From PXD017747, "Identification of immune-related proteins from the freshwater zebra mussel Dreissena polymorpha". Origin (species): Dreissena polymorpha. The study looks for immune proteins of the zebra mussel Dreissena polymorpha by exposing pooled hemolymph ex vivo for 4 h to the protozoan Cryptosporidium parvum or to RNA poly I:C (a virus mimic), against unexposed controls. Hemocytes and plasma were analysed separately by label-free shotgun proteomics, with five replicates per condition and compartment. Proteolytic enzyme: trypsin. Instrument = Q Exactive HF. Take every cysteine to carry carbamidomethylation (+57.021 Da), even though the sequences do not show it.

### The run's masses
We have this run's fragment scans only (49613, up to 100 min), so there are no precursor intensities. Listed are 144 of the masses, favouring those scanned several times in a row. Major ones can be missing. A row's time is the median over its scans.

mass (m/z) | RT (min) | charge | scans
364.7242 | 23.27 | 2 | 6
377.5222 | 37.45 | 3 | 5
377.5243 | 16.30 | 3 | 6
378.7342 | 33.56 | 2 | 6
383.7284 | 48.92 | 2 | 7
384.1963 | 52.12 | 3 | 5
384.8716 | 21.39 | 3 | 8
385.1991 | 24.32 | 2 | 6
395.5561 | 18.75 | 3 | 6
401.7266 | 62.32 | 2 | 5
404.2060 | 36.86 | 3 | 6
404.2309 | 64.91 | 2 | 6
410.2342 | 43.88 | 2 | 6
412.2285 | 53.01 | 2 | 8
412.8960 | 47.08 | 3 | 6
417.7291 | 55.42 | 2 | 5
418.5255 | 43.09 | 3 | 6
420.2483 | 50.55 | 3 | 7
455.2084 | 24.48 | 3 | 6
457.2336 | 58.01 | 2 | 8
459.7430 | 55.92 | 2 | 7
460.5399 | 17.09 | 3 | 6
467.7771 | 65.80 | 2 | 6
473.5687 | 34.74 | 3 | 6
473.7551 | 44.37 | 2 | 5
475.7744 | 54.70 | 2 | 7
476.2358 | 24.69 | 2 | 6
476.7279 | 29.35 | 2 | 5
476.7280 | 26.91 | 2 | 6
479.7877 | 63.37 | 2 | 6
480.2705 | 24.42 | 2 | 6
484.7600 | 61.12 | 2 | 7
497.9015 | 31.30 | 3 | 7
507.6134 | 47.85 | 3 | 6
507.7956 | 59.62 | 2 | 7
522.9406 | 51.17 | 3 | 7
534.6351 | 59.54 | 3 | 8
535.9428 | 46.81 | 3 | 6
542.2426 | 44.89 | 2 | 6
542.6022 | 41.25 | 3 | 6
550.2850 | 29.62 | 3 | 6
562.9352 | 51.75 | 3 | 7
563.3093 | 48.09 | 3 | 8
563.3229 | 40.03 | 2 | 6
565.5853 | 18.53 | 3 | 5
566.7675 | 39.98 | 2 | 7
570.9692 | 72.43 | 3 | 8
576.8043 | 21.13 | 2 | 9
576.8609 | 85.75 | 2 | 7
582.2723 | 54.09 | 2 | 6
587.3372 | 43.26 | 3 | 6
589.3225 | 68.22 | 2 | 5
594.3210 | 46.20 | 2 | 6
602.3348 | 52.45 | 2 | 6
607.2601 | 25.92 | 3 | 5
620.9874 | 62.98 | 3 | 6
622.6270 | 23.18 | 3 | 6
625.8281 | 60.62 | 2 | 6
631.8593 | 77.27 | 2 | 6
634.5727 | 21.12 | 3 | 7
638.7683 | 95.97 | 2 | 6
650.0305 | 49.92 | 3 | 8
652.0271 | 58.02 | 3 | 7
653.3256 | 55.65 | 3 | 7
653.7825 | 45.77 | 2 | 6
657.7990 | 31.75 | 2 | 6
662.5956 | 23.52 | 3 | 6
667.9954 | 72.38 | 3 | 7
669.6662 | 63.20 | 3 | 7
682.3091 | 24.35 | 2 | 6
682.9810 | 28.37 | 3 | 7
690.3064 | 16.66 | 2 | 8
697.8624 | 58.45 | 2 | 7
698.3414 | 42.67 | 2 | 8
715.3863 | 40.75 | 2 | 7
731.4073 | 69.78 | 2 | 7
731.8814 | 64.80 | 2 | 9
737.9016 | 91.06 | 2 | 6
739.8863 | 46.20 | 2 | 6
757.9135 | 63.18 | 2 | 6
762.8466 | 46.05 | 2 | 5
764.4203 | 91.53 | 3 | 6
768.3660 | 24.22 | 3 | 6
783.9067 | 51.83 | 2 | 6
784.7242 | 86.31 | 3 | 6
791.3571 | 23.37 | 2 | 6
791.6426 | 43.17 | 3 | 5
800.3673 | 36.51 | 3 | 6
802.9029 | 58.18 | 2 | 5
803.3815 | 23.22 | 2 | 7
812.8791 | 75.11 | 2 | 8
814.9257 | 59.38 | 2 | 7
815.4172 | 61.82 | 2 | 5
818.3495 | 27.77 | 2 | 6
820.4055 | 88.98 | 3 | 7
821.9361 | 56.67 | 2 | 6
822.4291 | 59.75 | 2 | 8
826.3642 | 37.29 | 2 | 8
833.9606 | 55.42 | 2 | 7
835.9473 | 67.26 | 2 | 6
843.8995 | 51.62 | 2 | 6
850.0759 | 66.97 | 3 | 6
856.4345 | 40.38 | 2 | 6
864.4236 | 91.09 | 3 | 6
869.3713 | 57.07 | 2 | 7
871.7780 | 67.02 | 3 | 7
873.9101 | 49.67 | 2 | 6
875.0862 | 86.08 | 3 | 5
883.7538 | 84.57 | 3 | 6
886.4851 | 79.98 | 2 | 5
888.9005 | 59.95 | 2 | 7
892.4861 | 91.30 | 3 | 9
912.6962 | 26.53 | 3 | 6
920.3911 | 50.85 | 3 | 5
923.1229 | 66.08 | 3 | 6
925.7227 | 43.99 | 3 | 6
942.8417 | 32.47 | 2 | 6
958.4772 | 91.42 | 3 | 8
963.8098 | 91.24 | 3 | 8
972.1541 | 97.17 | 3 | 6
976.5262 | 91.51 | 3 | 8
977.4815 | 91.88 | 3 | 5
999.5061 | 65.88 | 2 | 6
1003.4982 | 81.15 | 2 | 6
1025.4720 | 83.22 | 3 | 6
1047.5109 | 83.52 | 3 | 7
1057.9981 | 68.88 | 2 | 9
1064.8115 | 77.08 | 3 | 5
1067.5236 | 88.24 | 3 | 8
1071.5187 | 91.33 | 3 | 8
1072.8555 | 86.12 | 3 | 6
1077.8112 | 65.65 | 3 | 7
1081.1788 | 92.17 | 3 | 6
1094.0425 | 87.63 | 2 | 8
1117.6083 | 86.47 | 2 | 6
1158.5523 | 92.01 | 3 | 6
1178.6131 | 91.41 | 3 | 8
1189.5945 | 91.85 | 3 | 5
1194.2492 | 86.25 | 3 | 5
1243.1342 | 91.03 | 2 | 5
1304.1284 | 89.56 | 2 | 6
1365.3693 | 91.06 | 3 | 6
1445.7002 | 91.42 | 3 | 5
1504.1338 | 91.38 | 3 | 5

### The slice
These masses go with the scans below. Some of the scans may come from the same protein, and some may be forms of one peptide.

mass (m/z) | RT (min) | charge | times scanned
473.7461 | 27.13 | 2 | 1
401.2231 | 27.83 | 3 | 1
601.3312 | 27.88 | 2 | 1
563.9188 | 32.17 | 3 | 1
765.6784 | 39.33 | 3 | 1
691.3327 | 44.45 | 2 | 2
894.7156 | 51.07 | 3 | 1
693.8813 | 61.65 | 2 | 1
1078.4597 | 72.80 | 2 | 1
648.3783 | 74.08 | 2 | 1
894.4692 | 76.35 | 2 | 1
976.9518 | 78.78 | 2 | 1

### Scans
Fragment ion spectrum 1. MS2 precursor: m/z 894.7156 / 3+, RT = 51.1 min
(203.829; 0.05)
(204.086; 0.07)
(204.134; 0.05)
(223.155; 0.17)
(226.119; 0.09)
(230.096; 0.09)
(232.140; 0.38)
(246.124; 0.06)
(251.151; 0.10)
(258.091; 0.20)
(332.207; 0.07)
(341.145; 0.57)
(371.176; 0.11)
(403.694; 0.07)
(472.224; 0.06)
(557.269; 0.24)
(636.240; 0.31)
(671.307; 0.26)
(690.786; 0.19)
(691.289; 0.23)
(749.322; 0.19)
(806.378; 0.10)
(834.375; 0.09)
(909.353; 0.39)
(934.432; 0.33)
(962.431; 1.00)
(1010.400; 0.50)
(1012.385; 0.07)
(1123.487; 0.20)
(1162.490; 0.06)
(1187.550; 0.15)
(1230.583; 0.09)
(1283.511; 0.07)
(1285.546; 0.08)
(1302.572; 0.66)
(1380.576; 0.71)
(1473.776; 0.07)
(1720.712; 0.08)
What each peak is: 232.140 -> y2 +GR | 636.240 -> y5 +CED | 749.322 -> y6 +I | 909.353 -> y7 +C | 1010.400 -> y8 +T | 1123.487 -> y9 +L | 1283.511 -> y10 +C | 1380.576 -> y11 +P | 690.786 -> y11 2+ | 1720.712 -> y15 | 557.269 -> b5 | 671.307 -> b6 +N | 834.375 -> b7 +Y | 962.431 -> b8 +Q | 1187.550 -> b11 +PGA | 1302.572 -> b12 +D | 230.096 -> y4-NH3 2+ | 1285.546 -> b12-NH3 | 806.378 -> a7 | 934.432 -> a8 | 226.119 -> internal QP | 258.091 -> internal PC | 341.145 -> internal PGAD | 371.176 -> internal PCL | 472.224 -> internal PCLT | 691.289 -> y11 2+ iso1
Possible sequences: {"VREGDNYQPGADPCLTCICEDGR": 0.99}
Source protein: Uncharacterized protein (DPMN_083226, A0A9D4BI20)

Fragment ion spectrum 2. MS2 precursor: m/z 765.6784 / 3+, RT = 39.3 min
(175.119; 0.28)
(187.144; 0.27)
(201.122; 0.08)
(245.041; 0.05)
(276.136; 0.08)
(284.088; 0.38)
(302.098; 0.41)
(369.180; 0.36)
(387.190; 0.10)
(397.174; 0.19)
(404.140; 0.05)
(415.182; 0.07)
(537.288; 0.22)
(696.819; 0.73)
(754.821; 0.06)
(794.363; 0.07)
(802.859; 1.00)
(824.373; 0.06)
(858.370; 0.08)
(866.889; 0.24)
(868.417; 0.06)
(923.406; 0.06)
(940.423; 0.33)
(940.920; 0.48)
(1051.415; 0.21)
What each peak is: 175.119 -> y1 +R | 1051.415 -> y8 | 696.819 -> y11 2+ +GKR | 802.859 -> y13 2+ +PD | 866.889 -> y14 2+ +Q | 940.423 -> y15 2+ +F | 302.098 -> b3 +EGD | 415.182 -> b4 +I | 858.370 -> y14-NH3 2+ | 284.088 -> b3-H2O | 397.174 -> b4-H2O | 387.190 -> a4 | 276.136 -> internal FQ | 940.920 -> y15 2+ iso1
Possible sequences: {"EGDIFQPDGKRPCEACVCR isolated at M+1": 0.90}
Source protein: Uncharacterized protein (DPMN_083226, A0A9D4BI20)

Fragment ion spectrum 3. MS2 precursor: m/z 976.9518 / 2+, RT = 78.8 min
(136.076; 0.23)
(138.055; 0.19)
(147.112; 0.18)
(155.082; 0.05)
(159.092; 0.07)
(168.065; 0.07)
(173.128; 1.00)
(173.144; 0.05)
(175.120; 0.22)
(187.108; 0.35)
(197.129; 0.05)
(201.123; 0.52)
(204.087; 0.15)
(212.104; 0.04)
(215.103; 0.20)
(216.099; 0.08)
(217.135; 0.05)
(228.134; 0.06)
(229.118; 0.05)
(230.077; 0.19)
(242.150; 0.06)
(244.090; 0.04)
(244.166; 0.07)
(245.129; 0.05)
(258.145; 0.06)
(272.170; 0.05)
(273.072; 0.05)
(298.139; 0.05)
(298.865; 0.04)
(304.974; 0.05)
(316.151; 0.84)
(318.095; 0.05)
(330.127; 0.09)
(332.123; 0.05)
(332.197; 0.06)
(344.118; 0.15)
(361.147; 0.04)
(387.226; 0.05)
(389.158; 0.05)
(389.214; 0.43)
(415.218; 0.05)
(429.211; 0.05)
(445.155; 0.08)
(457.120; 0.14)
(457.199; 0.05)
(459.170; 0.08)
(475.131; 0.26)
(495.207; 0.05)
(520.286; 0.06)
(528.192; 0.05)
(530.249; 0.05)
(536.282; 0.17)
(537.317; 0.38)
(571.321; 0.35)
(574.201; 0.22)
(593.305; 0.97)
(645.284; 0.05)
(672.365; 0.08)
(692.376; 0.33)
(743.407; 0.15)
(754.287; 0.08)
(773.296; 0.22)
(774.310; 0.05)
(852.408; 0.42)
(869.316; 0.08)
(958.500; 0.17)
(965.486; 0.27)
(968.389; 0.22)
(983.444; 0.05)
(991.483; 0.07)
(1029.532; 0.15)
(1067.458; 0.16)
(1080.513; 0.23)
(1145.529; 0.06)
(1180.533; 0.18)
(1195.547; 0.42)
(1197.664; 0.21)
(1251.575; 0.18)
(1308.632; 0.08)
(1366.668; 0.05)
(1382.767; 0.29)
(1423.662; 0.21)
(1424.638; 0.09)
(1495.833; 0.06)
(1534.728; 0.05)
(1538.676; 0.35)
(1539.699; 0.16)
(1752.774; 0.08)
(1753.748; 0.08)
What each peak is: 147.112 -> y1 +K | 332.197 -> y3 +GQ | 389.214 -> y4 +G | 536.282 -> y5 +F | 593.305 -> y6 +G | 692.376 -> y7 +V | 852.408 -> y8 +C | 965.486 -> y9 +L | 1080.513 -> y10 +D | 1195.547 -> y11 +D | 1308.632 -> y12 +L | 1423.662 -> y13 +D | 1538.676 -> y14 +D | 1752.774 -> y16 +DV | 201.123 -> b2 +TV | 316.151 -> b3 +D | 415.218 -> b4 +V | 530.249 -> b5 +D | 645.284 -> b6 +D | 258.145 -> y2-NH3 | 298.139 -> b3-H2O | 173.128 -> a2 | 387.226 -> a4 | 187.108 -> internal VD-CO | 215.103 -> internal VD | 229.118 -> internal DL | 330.127 -> internal DVD | 445.155 -> internal DVDD | 459.170 -> internal DDLD
Possible sequences: {"TVDVDDLDDLCVGFGGQK": 0.99}
Source protein: Uncharacterized protein (DPMN_083226, A0A9D4BI20)

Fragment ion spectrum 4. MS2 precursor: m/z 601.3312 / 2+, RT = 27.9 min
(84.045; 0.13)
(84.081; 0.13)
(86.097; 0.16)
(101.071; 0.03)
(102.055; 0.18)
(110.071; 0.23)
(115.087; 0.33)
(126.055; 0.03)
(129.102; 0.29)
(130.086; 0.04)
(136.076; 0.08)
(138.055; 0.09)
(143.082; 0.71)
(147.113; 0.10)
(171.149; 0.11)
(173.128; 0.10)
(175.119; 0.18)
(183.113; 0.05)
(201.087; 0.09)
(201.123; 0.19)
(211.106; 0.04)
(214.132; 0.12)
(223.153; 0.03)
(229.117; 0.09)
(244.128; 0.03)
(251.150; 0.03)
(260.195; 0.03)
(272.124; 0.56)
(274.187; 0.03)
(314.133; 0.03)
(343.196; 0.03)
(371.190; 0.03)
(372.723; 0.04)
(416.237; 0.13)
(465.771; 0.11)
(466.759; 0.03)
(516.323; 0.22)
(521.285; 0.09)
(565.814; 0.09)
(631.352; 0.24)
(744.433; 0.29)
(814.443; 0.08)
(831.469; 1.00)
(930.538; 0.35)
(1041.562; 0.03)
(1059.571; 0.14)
What each peak is: 175.119 -> y1 +R | 274.187 -> y2 +V | 516.323 -> y4 +NK | 631.352 -> y5 +D | 744.433 -> y6 +L | 372.723 -> y6 2+ | 831.469 -> y7 +S | 416.237 -> y7 2+ | 930.538 -> y8 +V | 465.771 -> y8 2+ | 1059.571 -> y9 +E | 565.814 -> y10 2+ +A | 143.082 -> b2 +AA | 272.124 -> b3 +E | 371.190 -> b4 +V | 814.443 -> y7-NH3 | 1041.562 -> y9-H2O | 521.285 -> y9-H2O 2+ | 115.087 -> a2 | 244.128 -> a3 | 343.196 -> a4 | 173.128 -> internal SL-CO | 183.113 -> internal SL-H2O | 201.087 -> internal AE | 201.123 -> internal SL | 211.106 -> internal EV-H2O | 229.117 -> internal EV | 84.045 -> immonium E-H2O | 84.081 -> immonium K-NH3 | 86.097 -> immonium L/I | 102.055 -> immonium E
Possible sequences: {"AAEVSLDNKVR": 0.99}
Source protein: Uncharacterized protein (DPMN_083226, A0A9D4BI20)

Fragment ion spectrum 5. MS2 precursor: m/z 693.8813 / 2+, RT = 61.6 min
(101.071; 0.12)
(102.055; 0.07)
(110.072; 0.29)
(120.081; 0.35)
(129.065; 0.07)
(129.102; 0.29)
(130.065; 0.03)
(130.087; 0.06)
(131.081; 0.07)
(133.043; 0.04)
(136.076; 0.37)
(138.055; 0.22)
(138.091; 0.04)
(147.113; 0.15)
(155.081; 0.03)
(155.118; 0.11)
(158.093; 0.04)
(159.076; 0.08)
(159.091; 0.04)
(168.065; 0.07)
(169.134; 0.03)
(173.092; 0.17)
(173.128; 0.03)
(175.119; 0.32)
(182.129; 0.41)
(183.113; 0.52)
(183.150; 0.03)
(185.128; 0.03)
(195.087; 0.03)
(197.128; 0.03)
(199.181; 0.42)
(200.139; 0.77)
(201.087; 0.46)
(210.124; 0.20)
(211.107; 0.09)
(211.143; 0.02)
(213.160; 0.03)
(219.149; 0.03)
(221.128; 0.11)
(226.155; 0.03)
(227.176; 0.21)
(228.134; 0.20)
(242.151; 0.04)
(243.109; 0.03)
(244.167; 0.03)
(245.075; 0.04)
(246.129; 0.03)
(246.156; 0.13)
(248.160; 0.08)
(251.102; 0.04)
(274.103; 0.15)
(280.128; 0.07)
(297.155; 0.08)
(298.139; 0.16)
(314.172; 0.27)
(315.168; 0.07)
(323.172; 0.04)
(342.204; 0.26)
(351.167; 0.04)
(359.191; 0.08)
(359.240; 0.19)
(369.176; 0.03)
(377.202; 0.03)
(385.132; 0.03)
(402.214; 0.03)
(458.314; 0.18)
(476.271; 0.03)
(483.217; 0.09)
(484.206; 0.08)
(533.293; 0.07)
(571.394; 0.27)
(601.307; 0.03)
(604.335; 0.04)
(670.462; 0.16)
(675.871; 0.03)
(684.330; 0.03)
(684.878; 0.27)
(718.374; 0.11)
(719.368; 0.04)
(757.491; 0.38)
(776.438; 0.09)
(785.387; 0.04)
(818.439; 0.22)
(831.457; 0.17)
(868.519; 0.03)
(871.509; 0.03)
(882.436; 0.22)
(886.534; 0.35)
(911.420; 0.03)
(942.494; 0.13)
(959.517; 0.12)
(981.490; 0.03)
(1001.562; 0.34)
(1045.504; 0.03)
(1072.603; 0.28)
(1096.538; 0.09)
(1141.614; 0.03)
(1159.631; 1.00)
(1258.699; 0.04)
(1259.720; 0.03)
What each peak is: 175.119 -> y1 +R | 246.156 -> y2 +A | 359.240 -> y3 +I | 571.394 -> y5 +LV | 670.462 -> y6 +V | 757.491 -> y7 +S | 886.534 -> y8 +E | 1001.562 -> y9 +D | 1072.603 -> y10 +A | 1159.631 -> y11 +S | 1258.699 -> y12 +V | 228.134 -> b2 +QV | 315.168 -> b3 +S | 1141.614 -> b11 | 158.093 -> y1-NH3 | 868.519 -> y8-H2O | 210.124 -> b2-H2O | 211.107 -> b2-NH3 | 297.155 -> b3-H2O | 298.139 -> b3-NH3 | 369.176 -> b4-NH3 | 483.217 -> b5-H2O | 484.206 -> b5-NH3 | 101.071 -> a1 | 200.139 -> a2 | 684.878 -> parent-H2O 2+ | 131.081 -> internal SA-CO | 159.076 -> internal SA | 185.128 -> internal IA | 213.160 -> internal VL | 245.075 -> internal DE | 274.103 -> internal SAD | 102.055 -> immonium E
Possible sequences: {"QVSADESVLVIAR": 0.99}
Source protein: Uncharacterized protein (DPMN_083226, A0A9D4BI20)
Likely co-fragmented peptide: AELLQLNAGVETK/2 at m/z 693.39, with 147.113 -> y1 | 201.087 -> b2 | 248.160 -> y2 | 314.172 -> b3 | 377.202 -> y3 | 476.271 -> y4 | 533.293 -> y5 | 718.374 -> y7 | 831.457 -> y8 | 959.517 -> y9

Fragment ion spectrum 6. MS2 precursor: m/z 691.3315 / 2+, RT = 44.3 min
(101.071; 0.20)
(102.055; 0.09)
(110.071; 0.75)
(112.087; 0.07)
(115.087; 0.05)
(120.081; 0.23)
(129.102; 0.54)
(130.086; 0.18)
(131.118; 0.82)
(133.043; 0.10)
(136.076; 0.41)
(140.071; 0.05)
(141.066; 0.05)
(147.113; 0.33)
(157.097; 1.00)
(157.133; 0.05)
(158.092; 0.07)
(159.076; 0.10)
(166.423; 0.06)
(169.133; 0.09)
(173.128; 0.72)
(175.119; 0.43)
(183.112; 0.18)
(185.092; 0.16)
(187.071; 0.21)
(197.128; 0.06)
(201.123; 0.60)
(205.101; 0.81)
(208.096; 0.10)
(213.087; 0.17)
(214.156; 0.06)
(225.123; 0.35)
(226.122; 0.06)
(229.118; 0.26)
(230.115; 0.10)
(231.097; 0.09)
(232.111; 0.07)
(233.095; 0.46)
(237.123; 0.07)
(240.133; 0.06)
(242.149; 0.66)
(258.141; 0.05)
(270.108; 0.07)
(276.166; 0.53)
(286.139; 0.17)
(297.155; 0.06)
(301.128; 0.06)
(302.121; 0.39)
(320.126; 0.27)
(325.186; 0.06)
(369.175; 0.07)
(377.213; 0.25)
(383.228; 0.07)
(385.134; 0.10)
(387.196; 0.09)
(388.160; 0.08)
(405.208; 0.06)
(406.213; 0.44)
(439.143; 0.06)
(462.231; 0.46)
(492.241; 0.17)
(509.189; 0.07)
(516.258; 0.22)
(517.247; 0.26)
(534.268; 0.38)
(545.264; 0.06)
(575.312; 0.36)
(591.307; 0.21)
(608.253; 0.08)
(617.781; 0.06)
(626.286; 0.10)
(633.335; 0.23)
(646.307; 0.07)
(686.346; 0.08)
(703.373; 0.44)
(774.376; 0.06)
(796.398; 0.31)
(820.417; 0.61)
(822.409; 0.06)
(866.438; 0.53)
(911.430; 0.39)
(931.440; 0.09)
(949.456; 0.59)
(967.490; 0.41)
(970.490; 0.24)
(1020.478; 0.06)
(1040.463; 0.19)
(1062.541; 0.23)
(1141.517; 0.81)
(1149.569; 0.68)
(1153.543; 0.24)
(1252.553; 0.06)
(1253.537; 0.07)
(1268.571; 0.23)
What each peak is: 175.119 -> y1 +R | 276.166 -> y2 +T | 405.208 -> y3 +E | 462.231 -> y4 +G | 575.312 -> y5 +I | 703.373 -> y6 +Q | 866.438 -> y7 +Y | 967.490 -> y8 +T | 1153.543 -> y10 +GE | 1268.571 -> y11 +D | 229.118 -> b2 +LD | 286.139 -> b3 +G | 158.092 -> y1-NH3 | 387.196 -> y3-H2O | 686.346 -> y6-NH3 | 626.286 -> y11-NH3 2+ | 201.123 -> a2 | 258.141 -> a3 | 101.071 -> immonium Q | 102.055 -> immonium E | 112.087 -> immonium R-NH3 | 136.076 -> immonium Y
Possible sequences: {"LDGETYQIGETR": 0.99}
Source protein: Uncharacterized protein (DPMN_083226, A0A9D4BI20)

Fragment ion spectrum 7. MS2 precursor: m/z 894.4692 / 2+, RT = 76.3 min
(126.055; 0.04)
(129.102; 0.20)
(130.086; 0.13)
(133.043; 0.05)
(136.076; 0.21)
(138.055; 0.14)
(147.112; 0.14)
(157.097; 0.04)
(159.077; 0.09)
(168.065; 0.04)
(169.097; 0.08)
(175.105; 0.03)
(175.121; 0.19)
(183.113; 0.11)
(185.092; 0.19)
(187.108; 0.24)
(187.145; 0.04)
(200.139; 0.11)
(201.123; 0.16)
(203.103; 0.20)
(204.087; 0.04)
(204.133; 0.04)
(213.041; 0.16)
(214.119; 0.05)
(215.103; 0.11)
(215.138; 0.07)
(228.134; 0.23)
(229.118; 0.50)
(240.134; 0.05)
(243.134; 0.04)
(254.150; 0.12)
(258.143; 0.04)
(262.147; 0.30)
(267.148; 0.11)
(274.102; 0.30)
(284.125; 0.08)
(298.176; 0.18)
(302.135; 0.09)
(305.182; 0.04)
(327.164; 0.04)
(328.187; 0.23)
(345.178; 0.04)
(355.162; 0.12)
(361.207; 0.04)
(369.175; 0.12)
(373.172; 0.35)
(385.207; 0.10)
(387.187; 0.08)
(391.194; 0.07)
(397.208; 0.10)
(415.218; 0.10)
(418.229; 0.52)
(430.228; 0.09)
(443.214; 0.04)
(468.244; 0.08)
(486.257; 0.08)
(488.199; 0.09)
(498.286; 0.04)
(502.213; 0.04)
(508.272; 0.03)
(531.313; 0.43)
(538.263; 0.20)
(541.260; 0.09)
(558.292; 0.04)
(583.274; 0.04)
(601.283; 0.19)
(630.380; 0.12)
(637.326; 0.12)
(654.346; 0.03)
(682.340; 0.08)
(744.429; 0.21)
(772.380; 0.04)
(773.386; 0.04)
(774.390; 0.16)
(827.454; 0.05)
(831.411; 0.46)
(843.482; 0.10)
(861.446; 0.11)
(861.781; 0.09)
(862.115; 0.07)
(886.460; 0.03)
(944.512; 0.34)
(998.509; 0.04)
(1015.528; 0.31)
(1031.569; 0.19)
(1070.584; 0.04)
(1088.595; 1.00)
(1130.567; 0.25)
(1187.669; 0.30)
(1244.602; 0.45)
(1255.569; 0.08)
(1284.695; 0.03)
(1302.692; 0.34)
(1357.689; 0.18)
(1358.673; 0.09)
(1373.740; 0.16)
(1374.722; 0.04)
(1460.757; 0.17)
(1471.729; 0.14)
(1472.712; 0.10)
What each peak is: 175.121 -> y1 +R | 262.147 -> y2 +S | 391.194 -> y3 +E | 538.263 -> y4 +F | 637.326 -> y5 +V | 774.390 -> y6 +H | 831.411 -> y7 +G | 944.512 -> y8 +L | 1015.528 -> y9 +A | 508.272 -> y9 2+ | 1130.567 -> y10 +D | 1244.602 -> y11 +N | 1357.689 -> y12 +L | 1471.729 -> y13 +N | 203.103 -> b2 +TT | 430.228 -> b4 +LN | 772.380 -> b7 +LND | 998.509 -> y9-NH3 | 185.092 -> b2-H2O | 298.176 -> b3-H2O | 175.105 -> a2 | 773.386 -> b7 iso1
Possible sequences: {"TTLNLNDALGHVFESR isolated at M+1": 0.90}
Source protein: Uncharacterized protein (DPMN_083226, A0A9D4BI20)

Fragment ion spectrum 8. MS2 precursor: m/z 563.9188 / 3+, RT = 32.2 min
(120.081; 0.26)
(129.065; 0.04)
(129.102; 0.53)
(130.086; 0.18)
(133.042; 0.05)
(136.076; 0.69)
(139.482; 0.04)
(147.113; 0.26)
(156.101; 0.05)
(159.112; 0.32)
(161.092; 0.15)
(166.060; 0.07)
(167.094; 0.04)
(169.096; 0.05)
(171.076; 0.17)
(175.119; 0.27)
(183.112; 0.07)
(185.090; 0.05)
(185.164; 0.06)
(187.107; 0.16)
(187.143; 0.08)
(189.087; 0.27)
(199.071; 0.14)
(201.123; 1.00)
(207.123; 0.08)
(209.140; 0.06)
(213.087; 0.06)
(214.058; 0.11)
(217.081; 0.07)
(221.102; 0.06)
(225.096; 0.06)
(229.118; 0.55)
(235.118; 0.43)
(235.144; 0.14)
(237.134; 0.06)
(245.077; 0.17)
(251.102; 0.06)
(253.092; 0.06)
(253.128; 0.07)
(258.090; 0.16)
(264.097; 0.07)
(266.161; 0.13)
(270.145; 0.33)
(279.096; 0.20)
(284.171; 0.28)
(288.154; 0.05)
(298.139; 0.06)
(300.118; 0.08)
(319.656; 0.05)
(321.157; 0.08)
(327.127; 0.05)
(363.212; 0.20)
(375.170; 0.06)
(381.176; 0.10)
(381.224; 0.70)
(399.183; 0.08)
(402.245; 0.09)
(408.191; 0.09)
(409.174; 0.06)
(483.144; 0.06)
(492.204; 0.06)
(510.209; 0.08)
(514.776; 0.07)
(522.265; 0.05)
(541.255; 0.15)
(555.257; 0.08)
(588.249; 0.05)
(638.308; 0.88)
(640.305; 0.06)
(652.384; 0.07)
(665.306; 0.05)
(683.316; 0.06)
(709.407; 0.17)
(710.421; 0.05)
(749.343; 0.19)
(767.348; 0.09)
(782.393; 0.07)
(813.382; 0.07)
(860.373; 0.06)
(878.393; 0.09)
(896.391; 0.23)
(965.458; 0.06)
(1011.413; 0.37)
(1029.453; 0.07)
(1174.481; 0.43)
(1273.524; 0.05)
What each peak is: 147.113 -> y1 +K | 284.171 -> y2 +H | 381.224 -> y3 +P | 541.255 -> y4 +C | 638.308 -> y5 +P | 319.656 -> y5 2+ | 767.348 -> y6 +E | 896.391 -> y7 +E | 1011.413 -> y8 +D | 1174.481 -> y9 +Y | 229.118 -> b2 +VE | 129.102 -> y1-H2O | 130.086 -> y1-NH3 | 266.161 -> y2-H2O | 363.212 -> y3-H2O | 749.343 -> y6-H2O | 375.170 -> y6-H2O 2+ | 399.183 -> b4-H2O | 201.123 -> a2 | 159.112 -> internal SV-CO | 161.092 -> internal TS-CO | 169.096 -> internal SV-H2O | 171.076 -> internal TS-H2O | 187.107 -> internal SV | 189.087 -> internal TS | 207.123 -> internal PH-CO | 217.081 -> internal DE-CO | 235.118 -> internal PH | 245.077 -> internal DE | 251.102 -> internal YD-CO | 258.090 -> internal PC | 270.145 -> internal TSV-H2O | 279.096 -> internal YD | 288.154 -> internal TSV | 492.204 -> internal PCPH | 133.042 -> immonium C(cam) | 136.076 -> immonium Y
Possible sequences: {"VETSVYDEEPCPHK": 0.99}
Source protein: Uncharacterized protein (DPMN_083226, A0A9D4BI20)

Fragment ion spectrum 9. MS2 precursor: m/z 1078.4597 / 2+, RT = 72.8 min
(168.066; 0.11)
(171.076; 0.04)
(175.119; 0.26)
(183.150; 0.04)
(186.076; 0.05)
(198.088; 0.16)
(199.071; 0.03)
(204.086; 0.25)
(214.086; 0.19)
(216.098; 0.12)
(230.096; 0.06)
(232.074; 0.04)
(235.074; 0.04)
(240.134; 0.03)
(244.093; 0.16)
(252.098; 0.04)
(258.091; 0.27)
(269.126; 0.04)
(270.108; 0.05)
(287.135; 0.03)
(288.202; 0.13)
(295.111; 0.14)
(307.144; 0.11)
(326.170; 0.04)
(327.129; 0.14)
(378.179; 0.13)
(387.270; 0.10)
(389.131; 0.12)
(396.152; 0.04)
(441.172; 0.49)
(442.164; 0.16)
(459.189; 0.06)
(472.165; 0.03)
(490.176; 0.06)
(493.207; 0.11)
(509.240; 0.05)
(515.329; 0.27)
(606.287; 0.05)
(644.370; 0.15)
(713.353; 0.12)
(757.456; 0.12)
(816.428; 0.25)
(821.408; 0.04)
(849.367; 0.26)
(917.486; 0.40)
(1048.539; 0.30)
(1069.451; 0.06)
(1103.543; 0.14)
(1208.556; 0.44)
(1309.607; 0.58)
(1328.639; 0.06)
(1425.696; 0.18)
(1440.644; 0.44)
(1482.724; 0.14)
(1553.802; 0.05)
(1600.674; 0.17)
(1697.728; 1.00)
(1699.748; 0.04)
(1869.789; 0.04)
What each peak is: 175.119 -> y1 +R | 288.202 -> y2 +L | 387.270 -> y3 +V | 515.329 -> y5 +GA | 644.370 -> y6 +E | 757.456 -> y7 +L | 917.486 -> y8 +C | 1208.556 -> y10 +CM | 1309.607 -> y11 +T | 1440.644 -> y12 +M | 1600.674 -> y13 +C | 1697.728 -> y14 +P | 849.367 -> y14 2+ | 1869.789 -> y16 +GD | 216.098 -> b2 +QS | 287.135 -> b3 +A | 198.088 -> b2-H2O | 199.071 -> b2-NH3 | 269.126 -> b3-H2O | 270.108 -> b3-NH3 | 327.129 -> b4-NH3 | 441.172 -> b5-H2O | 1069.451 -> parent-H2O 2+ | 230.096 -> internal PC-CO | 244.093 -> internal AGD | 258.091 -> internal PC | 389.131 -> internal PCM | 490.176 -> internal PCMT
Possible sequences: {"QSAGDPCMTCMCLEGAVLR": 0.99}
Source protein: Uncharacterized protein (DPMN_083226, A0A9D4BI20)

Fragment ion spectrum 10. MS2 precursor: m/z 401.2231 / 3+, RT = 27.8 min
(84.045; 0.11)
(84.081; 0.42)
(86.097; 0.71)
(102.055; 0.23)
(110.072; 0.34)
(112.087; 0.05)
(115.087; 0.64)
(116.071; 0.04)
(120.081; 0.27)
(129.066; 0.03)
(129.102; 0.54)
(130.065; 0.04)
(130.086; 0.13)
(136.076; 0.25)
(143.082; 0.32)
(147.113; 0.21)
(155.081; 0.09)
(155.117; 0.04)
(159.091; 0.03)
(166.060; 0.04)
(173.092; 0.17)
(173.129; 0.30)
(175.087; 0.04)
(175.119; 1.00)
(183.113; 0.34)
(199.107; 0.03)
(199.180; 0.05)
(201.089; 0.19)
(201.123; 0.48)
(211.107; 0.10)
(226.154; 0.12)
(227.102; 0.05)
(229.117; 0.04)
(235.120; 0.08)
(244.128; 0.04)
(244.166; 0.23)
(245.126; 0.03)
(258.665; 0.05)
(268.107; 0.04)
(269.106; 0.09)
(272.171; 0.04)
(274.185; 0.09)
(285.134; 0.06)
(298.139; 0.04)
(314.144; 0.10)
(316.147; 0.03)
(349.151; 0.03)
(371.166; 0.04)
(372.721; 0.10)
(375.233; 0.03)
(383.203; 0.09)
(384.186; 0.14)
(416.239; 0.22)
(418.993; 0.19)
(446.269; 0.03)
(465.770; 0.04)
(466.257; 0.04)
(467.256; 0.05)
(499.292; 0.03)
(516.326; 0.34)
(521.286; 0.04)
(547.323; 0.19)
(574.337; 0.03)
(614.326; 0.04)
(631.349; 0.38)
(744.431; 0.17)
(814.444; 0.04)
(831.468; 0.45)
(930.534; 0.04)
Same neutral mass as scan 4, in a different charge state and at about the same time. Recurring here: that scan's y4, y5, y6, y6 2+, y7, y7 2+, y8 and y8 2+.
What each peak is: 175.119 -> y1 +R | 274.185 -> y2 +V | 516.326 -> y4 +NK | 258.665 -> y4 2+ | 631.349 -> y5 +D | 744.431 -> y6 +L | 372.721 -> y6 2+ | 831.468 -> y7 +S | 416.239 -> y7 2+ | 930.534 -> y8 +V | 465.770 -> y8 2+ | 143.082 -> b2 +AA | 499.292 -> y4-NH3 | 614.326 -> y5-NH3 | 814.444 -> y7-NH3 | 521.286 -> y9-H2O 2+ | 115.087 -> a2 | 244.128 -> a3 | 173.092 -> internal AE-CO | 173.129 -> internal SL-CO | 183.113 -> internal SL-H2O | 201.089 -> internal AE | 201.123 -> internal SL | 211.107 -> internal EV-H2O | 229.117 -> internal EV | 298.139 -> internal EVS-H2O | 316.147 -> internal EVS | 84.045 -> immonium E-H2O | 84.081 -> immonium K-NH3 | 86.097 -> immonium L/I | 102.055 -> immonium E | 112.087 -> immonium R-NH3
Possible sequences: {"AAEVSLDNKVR": 0.99}
Source protein: Uncharacterized protein (DPMN_083226, A0A9D4BI20)

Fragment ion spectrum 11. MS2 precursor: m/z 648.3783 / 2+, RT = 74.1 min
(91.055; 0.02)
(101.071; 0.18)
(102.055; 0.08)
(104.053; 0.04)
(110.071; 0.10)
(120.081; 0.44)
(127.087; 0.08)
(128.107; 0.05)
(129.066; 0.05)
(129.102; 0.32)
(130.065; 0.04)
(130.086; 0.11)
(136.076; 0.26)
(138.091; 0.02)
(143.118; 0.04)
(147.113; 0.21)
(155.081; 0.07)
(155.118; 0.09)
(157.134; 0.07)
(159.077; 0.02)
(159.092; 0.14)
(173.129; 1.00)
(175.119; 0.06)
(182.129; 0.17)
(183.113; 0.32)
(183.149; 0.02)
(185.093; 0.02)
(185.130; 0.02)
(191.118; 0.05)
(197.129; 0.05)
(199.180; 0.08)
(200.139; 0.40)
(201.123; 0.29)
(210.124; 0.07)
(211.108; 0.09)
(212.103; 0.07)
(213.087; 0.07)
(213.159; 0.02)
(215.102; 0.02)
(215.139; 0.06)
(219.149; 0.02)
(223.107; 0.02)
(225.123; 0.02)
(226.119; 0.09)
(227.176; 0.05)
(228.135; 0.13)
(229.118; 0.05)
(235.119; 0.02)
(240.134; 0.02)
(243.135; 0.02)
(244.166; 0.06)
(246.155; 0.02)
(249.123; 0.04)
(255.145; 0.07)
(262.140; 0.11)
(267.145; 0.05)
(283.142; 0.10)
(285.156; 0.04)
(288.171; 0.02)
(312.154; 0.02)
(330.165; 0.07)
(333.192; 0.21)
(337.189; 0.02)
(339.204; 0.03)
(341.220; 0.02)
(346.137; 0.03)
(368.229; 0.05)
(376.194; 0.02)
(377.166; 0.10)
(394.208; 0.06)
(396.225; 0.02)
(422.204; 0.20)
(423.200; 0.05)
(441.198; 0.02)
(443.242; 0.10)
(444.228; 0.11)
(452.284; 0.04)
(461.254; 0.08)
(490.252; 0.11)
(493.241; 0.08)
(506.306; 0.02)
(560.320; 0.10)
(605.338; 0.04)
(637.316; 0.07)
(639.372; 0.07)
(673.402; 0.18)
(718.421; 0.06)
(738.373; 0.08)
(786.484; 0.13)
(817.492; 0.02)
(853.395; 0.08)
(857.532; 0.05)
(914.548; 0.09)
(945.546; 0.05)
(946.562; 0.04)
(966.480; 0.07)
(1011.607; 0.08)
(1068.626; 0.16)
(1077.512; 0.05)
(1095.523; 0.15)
What each peak is: 147.113 -> y1 +K | 333.192 -> y2 +W | 461.254 -> y3 +Q | 560.320 -> y4 +V | 673.402 -> y5 +L | 786.484 -> y6 +I | 857.532 -> y7 +A | 914.548 -> y8 +G | 1011.607 -> y9 +P | 506.306 -> y9 2+ | 1068.626 -> y10 +G | 228.135 -> b2 +QV | 285.156 -> b3 +G | 129.102 -> y1-H2O | 130.086 -> y1-NH3 | 443.242 -> y3-H2O | 444.228 -> y3-NH3 | 210.124 -> b2-H2O | 211.108 -> b2-NH3 | 267.145 -> b3-H2O | 422.204 -> b5-NH3 | 493.241 -> b6-NH3 | 605.338 -> b7-H2O | 718.421 -> b8-H2O | 817.492 -> b9-H2O | 945.546 -> b10-H2O | 101.071 -> a1 | 200.139 -> a2 | 639.372 -> parent-H2O 2+ | 212.103 -> internal GPG | 226.119 -> internal PGA | 283.142 -> internal GPGA | 339.204 -> internal PGAI | 341.220 -> internal LVQ | 452.284 -> internal PGAIL | 159.092 -> immonium W
Possible sequences: {"QVGPGAILVQWK": 0.99}
Source protein: Uncharacterized protein (DPMN_083226, A0A9D4BI20)
Likely co-fragmented peptide: TVELDTFLDDK/2 at m/z 648.32, with 201.123 -> b2 | 262.140 -> y2 | 330.165 -> b3 | 377.166 -> y3 | 490.252 -> y4 | 637.316 -> y5 | 738.373 -> y6 | 853.395 -> y7 | 966.480 -> y8 | 1095.523 -> y9

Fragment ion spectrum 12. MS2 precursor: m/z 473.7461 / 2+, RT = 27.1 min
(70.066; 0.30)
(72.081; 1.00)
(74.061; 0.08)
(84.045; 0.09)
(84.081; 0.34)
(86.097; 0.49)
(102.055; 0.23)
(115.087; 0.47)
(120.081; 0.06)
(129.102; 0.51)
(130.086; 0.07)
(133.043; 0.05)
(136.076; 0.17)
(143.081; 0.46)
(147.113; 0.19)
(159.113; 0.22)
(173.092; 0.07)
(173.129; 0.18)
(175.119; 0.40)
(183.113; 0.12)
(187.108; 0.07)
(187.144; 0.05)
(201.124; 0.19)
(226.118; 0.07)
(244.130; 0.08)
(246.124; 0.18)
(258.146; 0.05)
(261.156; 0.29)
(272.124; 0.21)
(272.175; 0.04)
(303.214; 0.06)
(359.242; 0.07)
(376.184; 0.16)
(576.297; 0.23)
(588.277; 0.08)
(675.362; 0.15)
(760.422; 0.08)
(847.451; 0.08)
Compared with scan 10, this peptide measures about 255.17 Da lighter. Shared peaks include scan 10's b2. Moved by the same mass: that scan's y4 to 261.156 (y2 here), y5 to 376.184 (y3 here), y7 to 576.297 (y5 here), y8 to 675.362 (y6 here).
What each peak is: 147.113 -> y1 +K | 261.156 -> y2 +N | 376.184 -> y3 +D | 576.297 -> y5 +SL | 675.362 -> y6 +V | 143.081 -> b2 +AA | 272.124 -> b3 +E | 129.102 -> y1-H2O | 130.086 -> y1-NH3 | 115.087 -> a2 | 244.130 -> a3 | 159.113 -> internal VS-CO | 173.129 -> internal SL-CO | 183.113 -> internal SL-H2O | 187.108 -> internal VS | 201.124 -> internal SL | 72.081 -> immonium V | 84.045 -> immonium E-H2O | 84.081 -> immonium K-NH3 | 86.097 -> immonium L/I | 102.055 -> immonium E
Possible sequences: {"AAEVSLDNK": 0.99}
Source protein: Uncharacterized protein (DPMN_083226, A0A9D4BI20)

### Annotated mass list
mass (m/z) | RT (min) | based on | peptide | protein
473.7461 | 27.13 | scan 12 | AAEVSLDNK | Uncharacterized protein (A0A9D4BI20)
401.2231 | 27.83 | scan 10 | AAEVSLDNKVR | Uncharacterized protein (A0A9D4BI20)
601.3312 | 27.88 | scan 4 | AAEVSLDNKVR | Uncharacterized protein (A0A9D4BI20)
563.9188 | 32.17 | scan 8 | VETSVYDEEPCPHK | Uncharacterized protein (A0A9D4BI20)
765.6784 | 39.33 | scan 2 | EGDIFQPDGKRPCEACVCR isolated at M+1 | Uncharacterized protein (A0A9D4BI20)
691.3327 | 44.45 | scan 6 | LDGETYQIGETR | Uncharacterized protein (A0A9D4BI20)
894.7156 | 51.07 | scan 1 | VREGDNYQPGADPCLTCICEDGR | Uncharacterized protein (A0A9D4BI20)
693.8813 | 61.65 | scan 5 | QVSADESVLVIAR | Uncharacterized protein (A0A9D4BI20)
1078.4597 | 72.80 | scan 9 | QSAGDPCMTCMCLEGAVLR | Uncharacterized protein (A0A9D4BI20)
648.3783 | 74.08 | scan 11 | QVGPGAILVQWK | Uncharacterized protein (A0A9D4BI20)
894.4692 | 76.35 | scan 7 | TTLNLNDALGHVFESR isolated at M+1 | Uncharacterized protein (A0A9D4BI20)
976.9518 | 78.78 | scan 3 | TVDVDDLDDLCVGFGGQK | Uncharacterized protein (A0A9D4BI20)

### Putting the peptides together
- Scans 1, 2, 3, 4, 5, 6, 7, 8, 9, 10, 11 and 12: 11 peptides of Uncharacterized protein (DPMN_083226, A0A9D4BI20). These scans cover residues 72-84, 233-263, 387-405, 454-494, 545-556, 630-656 and 691-704 of its 741 residues.